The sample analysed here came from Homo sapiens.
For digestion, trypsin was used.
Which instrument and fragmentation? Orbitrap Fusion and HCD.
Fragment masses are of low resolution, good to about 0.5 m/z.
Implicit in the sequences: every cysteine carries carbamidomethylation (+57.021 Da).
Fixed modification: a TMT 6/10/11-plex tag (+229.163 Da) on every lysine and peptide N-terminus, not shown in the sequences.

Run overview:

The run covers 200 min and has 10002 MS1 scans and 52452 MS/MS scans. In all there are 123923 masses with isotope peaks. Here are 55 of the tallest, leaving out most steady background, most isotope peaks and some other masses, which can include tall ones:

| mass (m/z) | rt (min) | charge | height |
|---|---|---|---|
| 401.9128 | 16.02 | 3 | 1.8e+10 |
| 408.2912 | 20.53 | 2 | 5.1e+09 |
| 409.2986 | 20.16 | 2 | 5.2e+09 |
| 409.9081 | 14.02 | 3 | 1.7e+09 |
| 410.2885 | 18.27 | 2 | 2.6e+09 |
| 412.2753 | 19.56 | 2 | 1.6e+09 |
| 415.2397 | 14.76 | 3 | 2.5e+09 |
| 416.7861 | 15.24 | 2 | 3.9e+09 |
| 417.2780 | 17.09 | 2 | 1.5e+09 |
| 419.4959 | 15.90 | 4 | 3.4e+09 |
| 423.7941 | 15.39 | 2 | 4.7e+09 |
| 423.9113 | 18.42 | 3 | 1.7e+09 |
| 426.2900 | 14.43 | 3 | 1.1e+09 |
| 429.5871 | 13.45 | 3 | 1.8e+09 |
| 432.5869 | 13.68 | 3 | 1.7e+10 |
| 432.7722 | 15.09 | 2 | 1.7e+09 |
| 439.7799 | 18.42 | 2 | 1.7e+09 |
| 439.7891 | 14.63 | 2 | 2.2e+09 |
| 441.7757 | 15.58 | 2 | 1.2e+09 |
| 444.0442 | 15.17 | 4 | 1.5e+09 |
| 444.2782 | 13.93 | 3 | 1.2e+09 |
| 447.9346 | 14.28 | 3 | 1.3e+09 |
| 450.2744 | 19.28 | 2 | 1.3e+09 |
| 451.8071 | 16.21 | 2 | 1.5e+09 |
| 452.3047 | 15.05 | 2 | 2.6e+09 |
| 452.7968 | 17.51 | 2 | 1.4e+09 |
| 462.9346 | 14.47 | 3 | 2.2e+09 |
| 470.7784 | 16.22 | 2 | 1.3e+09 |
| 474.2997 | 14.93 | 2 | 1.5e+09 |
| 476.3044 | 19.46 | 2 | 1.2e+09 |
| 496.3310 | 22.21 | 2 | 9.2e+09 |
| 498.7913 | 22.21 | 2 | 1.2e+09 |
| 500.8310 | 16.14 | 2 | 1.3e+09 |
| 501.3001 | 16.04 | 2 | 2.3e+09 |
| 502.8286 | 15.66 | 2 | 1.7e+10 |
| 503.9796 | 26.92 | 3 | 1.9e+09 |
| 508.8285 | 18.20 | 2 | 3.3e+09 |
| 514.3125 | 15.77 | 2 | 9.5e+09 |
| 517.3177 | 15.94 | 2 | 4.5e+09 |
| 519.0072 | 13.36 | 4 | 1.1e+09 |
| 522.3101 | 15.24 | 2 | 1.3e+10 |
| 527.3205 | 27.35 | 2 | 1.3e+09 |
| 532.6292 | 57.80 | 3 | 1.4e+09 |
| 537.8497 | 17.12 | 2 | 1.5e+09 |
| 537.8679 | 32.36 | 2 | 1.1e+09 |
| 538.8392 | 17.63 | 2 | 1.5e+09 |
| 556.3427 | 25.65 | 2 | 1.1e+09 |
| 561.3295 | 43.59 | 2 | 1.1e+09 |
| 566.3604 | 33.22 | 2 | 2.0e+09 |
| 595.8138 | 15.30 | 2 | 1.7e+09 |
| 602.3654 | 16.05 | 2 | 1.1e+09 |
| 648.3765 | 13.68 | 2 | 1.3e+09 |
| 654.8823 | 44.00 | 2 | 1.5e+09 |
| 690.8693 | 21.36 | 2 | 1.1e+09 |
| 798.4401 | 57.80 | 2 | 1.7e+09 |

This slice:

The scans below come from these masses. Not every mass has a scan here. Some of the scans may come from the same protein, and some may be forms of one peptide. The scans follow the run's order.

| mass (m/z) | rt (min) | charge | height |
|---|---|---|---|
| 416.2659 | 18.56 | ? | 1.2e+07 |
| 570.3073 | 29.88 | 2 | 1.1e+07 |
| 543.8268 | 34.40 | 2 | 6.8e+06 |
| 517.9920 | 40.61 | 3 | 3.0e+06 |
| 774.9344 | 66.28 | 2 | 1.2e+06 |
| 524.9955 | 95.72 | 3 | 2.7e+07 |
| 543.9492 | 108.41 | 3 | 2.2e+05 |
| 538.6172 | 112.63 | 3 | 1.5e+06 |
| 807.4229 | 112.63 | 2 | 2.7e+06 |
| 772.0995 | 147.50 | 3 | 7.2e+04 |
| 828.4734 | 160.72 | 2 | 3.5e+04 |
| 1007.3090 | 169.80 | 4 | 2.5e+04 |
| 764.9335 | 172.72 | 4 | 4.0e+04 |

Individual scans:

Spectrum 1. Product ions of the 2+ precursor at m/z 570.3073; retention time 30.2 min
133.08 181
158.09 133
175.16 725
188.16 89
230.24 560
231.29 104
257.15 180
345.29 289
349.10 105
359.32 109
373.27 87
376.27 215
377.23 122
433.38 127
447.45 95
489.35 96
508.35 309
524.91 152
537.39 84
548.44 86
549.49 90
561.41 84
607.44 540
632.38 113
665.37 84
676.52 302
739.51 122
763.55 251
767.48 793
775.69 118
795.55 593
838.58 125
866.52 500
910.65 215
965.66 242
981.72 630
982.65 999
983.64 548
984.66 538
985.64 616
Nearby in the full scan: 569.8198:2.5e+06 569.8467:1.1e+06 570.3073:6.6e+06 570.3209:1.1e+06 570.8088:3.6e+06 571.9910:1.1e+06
Ion assignments: 175.16 y1, 373.27 y3, 632.38 y5, 795.55 y6, 345.29 b1, 508.35 b2, 607.44 b3, 767.48 b4, 866.52 b5, 965.66 b6, 158.09 y1-NH3, 257.15 y2-NH3, 561.41 prec-H2O++
Peptide call: DYVCVVR
How sure: very high
Other possibilities: none
Source protein: Basal cell adhesion molecule (BCAM, P50895)

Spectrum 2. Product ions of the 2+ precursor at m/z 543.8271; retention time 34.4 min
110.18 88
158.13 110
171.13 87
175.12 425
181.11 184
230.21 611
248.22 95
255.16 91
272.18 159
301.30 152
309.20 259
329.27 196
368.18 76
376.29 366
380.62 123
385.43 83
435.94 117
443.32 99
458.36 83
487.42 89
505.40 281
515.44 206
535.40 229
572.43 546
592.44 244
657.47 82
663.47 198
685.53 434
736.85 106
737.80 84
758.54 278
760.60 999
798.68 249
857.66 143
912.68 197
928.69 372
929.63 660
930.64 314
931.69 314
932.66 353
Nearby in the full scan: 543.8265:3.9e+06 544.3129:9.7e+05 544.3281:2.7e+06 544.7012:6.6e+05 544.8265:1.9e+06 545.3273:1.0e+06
Ion assignments: 175.12 y1, 515.44 y4, 758.54 y6, 329.27 b1, 443.32 b2, 572.43 b3, 685.53 b4, 798.68 b5, 912.68 b6, 158.13 y1-NH3, 272.18 y2-NH3, 301.30 a1, 657.47 a4
Peptide call: VNEILNR
How sure: very high
Other possibilities: none
Source protein: Coiled-coil domain-containing protein 25 (CCDC25, Q86WR0)

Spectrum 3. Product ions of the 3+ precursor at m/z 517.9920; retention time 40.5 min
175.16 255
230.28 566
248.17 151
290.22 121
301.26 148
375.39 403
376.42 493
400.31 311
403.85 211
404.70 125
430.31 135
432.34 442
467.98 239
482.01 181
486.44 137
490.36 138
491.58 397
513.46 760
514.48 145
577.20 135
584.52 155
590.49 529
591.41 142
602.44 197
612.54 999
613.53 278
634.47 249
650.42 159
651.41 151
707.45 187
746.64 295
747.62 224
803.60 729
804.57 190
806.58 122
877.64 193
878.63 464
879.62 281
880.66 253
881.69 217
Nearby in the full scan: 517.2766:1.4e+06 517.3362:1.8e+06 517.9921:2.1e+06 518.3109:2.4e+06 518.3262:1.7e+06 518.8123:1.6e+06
Ion assignments: 376.42 y1, 491.58 y2, 590.49 y3, 746.64 y5, 803.60 y6, 577.20 y9++, 400.31 b2, 513.46 b3, 612.54 b4, 375.39 b5++, 806.58 b6, 403.85 b6++, 432.34 b7++, 482.01 b8++, 584.52 a4, 514.48 b3 13C, 591.41 y3 13C, 613.53 b4 13C, 804.57 y6 13C
Peptide call: GILVHGGVVDK
How sure: very high
Other possibilities: none
Source protein: Receptor-type tyrosine-protein phosphatase beta (PTPRB, P23467)

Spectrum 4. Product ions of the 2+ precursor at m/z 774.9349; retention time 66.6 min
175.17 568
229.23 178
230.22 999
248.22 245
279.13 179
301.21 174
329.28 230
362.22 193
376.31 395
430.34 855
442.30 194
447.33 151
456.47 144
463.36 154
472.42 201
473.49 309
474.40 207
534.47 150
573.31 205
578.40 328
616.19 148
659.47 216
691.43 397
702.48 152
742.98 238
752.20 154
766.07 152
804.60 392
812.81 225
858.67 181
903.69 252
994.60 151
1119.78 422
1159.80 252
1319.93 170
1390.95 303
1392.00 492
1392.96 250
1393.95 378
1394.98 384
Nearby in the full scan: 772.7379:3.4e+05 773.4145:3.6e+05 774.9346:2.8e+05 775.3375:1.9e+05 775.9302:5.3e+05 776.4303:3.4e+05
Ion assignments: 175.17 y1, 430.34 y4, 858.67 y8, 1159.80 y11, 578.40 b3, 691.43 b4, 804.60 b5, 903.69 b6, 1119.78 b8, 229.23 y2-NH3, 362.22 a1, 766.07 prec-H2O++
Peptide call: CSTLIVTDLAAR
How sure: very high
Other possibilities: none
Source protein: ATP-dependent RNA helicase DDX54 (DDX54, Q8TDD1)

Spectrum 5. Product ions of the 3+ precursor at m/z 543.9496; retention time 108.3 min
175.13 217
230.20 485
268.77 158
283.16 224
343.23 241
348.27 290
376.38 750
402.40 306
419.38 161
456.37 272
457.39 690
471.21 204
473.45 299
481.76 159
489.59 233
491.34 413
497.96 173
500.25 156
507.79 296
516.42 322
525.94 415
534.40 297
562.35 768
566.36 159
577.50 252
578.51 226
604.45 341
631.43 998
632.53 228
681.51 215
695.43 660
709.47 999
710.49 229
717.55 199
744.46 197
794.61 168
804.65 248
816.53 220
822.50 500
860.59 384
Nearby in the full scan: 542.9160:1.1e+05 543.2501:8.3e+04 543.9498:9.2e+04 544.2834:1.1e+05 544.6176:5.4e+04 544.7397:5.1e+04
Ion assignments: 175.13 y1, 695.43 y5, 348.27 y5++, 402.40 b2, 562.35 b3, 709.47 b4, 822.50 b5, 534.40 a3, 710.49 b4 13C
Peptide call: TACFLLPM(ox)FER
How sure: high
Other possibilities: none
Source protein: ATP-dependent RNA helicase DDX54 (DDX54, Q8TDD1)

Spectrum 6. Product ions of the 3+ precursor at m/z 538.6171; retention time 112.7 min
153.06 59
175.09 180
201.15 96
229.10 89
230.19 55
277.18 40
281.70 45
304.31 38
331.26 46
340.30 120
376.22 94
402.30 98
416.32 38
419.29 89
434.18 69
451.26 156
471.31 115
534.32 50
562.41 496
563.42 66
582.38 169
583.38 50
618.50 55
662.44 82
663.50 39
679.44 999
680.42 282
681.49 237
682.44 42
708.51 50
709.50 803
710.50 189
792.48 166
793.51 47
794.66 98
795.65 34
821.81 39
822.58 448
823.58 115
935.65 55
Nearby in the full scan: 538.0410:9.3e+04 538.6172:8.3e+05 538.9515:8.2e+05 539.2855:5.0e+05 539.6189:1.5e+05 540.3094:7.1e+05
Relative to scan 5, this peptide measures about 16.00 Da lighter. Shared peaks include that scan's b2, b3, b4, b5 and y1. Shifted by that mass, divided by the ion's charge: scan 5's y5 to 679.44, y5++ to 340.30.
Ion assignments: 175.09 y1, 304.31 y2, 451.26 y3, 582.38 y4, 679.44 y5, 340.30 y5++, 792.48 y6, 402.30 b2, 562.41 b3, 709.50 b4, 822.58 b5, 935.65 b6, 662.44 y5-NH3, 534.32 a3, 563.42 b3 13C, 583.38 y4 13C, 663.50 y5-NH3 13C, 680.42 y5 13C, 710.50 b4 13C, 793.51 y6 13C, 823.58 b5 13C
Peptide call: TACFLLPMFER
How sure: very high
Other possibilities: none
Source protein: ATP-dependent RNA helicase DDX54 (DDX54, Q8TDD1)

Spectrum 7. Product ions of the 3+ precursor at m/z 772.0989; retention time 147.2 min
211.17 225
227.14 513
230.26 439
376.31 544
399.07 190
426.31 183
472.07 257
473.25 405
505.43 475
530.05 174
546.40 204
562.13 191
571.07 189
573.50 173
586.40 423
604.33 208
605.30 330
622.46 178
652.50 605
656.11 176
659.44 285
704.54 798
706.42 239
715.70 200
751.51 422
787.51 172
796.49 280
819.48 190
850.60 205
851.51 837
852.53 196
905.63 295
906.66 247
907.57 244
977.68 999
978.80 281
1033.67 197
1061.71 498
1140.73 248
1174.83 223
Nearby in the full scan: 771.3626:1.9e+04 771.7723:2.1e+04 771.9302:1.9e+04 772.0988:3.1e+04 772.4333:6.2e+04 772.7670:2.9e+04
Ion assignments: 376.31 y1, 505.43 y2, 652.50 y3, 751.51 y4, 977.68 y6, 1140.73 y7, 571.07 y7++, 605.30 b3, 704.54 b4, 851.51 b5, 426.31 b5++, 1061.71 b7, 1174.83 b8, 562.13 y7-H2O++, 852.53 b5 13C
Peptide call: EM(ox)VVFPLLYPEVFEK
How sure: very high
Other possibilities: none
Source protein: ATPase family AAA domain-containing protein 2 (ATAD2, Q6PL18)

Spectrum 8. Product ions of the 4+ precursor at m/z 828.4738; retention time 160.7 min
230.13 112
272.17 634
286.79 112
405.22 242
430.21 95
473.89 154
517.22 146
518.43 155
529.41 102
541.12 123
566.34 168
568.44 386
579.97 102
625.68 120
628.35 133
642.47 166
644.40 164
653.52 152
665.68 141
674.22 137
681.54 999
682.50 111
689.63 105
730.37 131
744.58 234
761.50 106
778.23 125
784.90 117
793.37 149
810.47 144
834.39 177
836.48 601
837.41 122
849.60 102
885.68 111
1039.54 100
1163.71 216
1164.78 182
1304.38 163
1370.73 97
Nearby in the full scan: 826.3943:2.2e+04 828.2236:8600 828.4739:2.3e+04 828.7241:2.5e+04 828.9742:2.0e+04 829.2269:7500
Ion assignments: 272.17 y2, 642.47 y6, 836.48 y8, 568.44 b4, 681.54 b5, 653.52 a5, 682.50 b5 13C, 837.41 y8 13C
Peptide call: GPALLPPPPQM(ox)LAPAFPPPLLLPPPTGDPR at M+1
How sure: low
Other possibilities: none
Source protein: Proline-rich protein PRCC (PRCC, Q92733), if the peptide is right

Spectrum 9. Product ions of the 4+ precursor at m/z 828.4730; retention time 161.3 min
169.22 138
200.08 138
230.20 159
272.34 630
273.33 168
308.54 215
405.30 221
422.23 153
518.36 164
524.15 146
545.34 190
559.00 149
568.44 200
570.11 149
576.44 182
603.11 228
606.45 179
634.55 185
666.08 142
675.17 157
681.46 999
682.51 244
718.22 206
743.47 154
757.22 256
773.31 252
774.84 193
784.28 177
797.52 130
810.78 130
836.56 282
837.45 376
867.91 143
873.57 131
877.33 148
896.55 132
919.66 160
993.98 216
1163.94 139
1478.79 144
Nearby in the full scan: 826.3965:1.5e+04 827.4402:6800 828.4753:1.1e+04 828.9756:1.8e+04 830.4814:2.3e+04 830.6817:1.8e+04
Ion assignments: 272.34 y2, 545.34 y5, 836.56 y8, 568.44 b4, 681.46 b5, 682.51 b5 13C
Peptide call: GPALLPPPPQM(ox)LAPAFPPPLLLPPPTGDPR at M+1
How sure: very low
Other possibilities: none
Source protein: Proline-rich protein PRCC (PRCC, Q92733), if the peptide is right

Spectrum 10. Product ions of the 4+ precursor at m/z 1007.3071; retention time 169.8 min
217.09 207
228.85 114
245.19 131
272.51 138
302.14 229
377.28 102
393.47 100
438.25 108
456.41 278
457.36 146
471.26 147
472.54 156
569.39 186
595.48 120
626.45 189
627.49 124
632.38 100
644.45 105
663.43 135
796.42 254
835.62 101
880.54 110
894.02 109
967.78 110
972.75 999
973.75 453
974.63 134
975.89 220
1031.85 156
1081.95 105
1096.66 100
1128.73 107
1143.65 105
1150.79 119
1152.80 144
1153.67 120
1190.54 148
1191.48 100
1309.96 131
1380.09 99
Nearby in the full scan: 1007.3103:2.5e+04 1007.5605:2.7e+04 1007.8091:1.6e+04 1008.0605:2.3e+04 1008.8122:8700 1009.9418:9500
Ion assignments: 272.51 y2, 456.41 y4, 228.85 y4++, 569.39 y5, 626.45 y6, 796.42 y8, 1152.80 y12, 967.78 y21++, 1190.54 y26++, 471.26 b2, 972.75 b7, 1096.66 b20++, 438.25 y4-H2O, 973.75 b7 13C, 1153.67 y12 13C
Peptide call: LQPPPPLPFGLGGFPPPPGVSPAEAAGVGEGLGLGLPSPR
How sure: high
Other possibilities: none
Source protein: Proline-rich protein PRCC (PRCC, Q92733)

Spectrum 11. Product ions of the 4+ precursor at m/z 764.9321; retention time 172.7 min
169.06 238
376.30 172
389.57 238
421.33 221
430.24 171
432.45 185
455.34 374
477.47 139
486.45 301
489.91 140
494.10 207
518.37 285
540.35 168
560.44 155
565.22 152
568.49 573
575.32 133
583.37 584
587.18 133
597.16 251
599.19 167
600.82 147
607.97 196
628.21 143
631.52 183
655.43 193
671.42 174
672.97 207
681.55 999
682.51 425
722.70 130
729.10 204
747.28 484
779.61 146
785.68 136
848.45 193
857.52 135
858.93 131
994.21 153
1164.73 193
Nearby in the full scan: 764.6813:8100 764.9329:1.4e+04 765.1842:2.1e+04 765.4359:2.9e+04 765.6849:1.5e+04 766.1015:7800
Ion assignments: 486.45 y5, 583.37 y6, 455.34 b3, 568.49 b4, 681.55 b5, 672.97 b11++, 682.51 b5 13C
Peptide call: GPALLPPPPQM(ox)LAPAFPPPLLLPPPTGD
How sure: low
Other possibilities: none
Source protein: Proline-rich protein PRCC (PRCC, Q92733), if the peptide is right

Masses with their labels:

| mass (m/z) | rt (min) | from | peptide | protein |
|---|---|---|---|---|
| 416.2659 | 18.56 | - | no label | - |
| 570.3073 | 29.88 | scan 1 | DYVCVVR | BCAM |
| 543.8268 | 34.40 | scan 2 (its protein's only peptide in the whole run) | VNEILNR | CCDC25 (rests on one peptide) |
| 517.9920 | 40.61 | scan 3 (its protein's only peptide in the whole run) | GILVHGGVVDK | PTPRB (rests on one peptide) |
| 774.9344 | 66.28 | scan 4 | CSTLIVTDLAAR | DDX54 |
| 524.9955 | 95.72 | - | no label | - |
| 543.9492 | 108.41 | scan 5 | TACFLLPM(ox)FER | DDX54 |
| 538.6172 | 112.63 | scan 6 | TACFLLPMFER | DDX54 |
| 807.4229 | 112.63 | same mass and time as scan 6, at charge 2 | TACFLLPMFER | DDX54 |
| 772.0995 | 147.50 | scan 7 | EM(ox)VVFPLLYPEVFEK | ATAD2 |
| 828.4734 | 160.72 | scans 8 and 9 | GPALLPPPPQM(ox)LAPAFPPPLLLPPPTGDPR at M+1 (uncertain) | PRCC, if the peptide is right |
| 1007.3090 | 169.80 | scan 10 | LQPPPPLPFGLGGFPPPPGVSPAEAAGVGEGLGLGLPSPR | PRCC |
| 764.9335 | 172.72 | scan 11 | GPALLPPPPQM(ox)LAPAFPPPLLLPPPTGD (uncertain) | PRCC, if the peptide is right |

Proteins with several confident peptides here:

- Scans 4, 5 and 6: 2 peptides of ATP-dependent RNA helicase DDX54 (DDX54, Q8TDD1). These scans cover residues 147-157 and 389-400 of its 881 residues.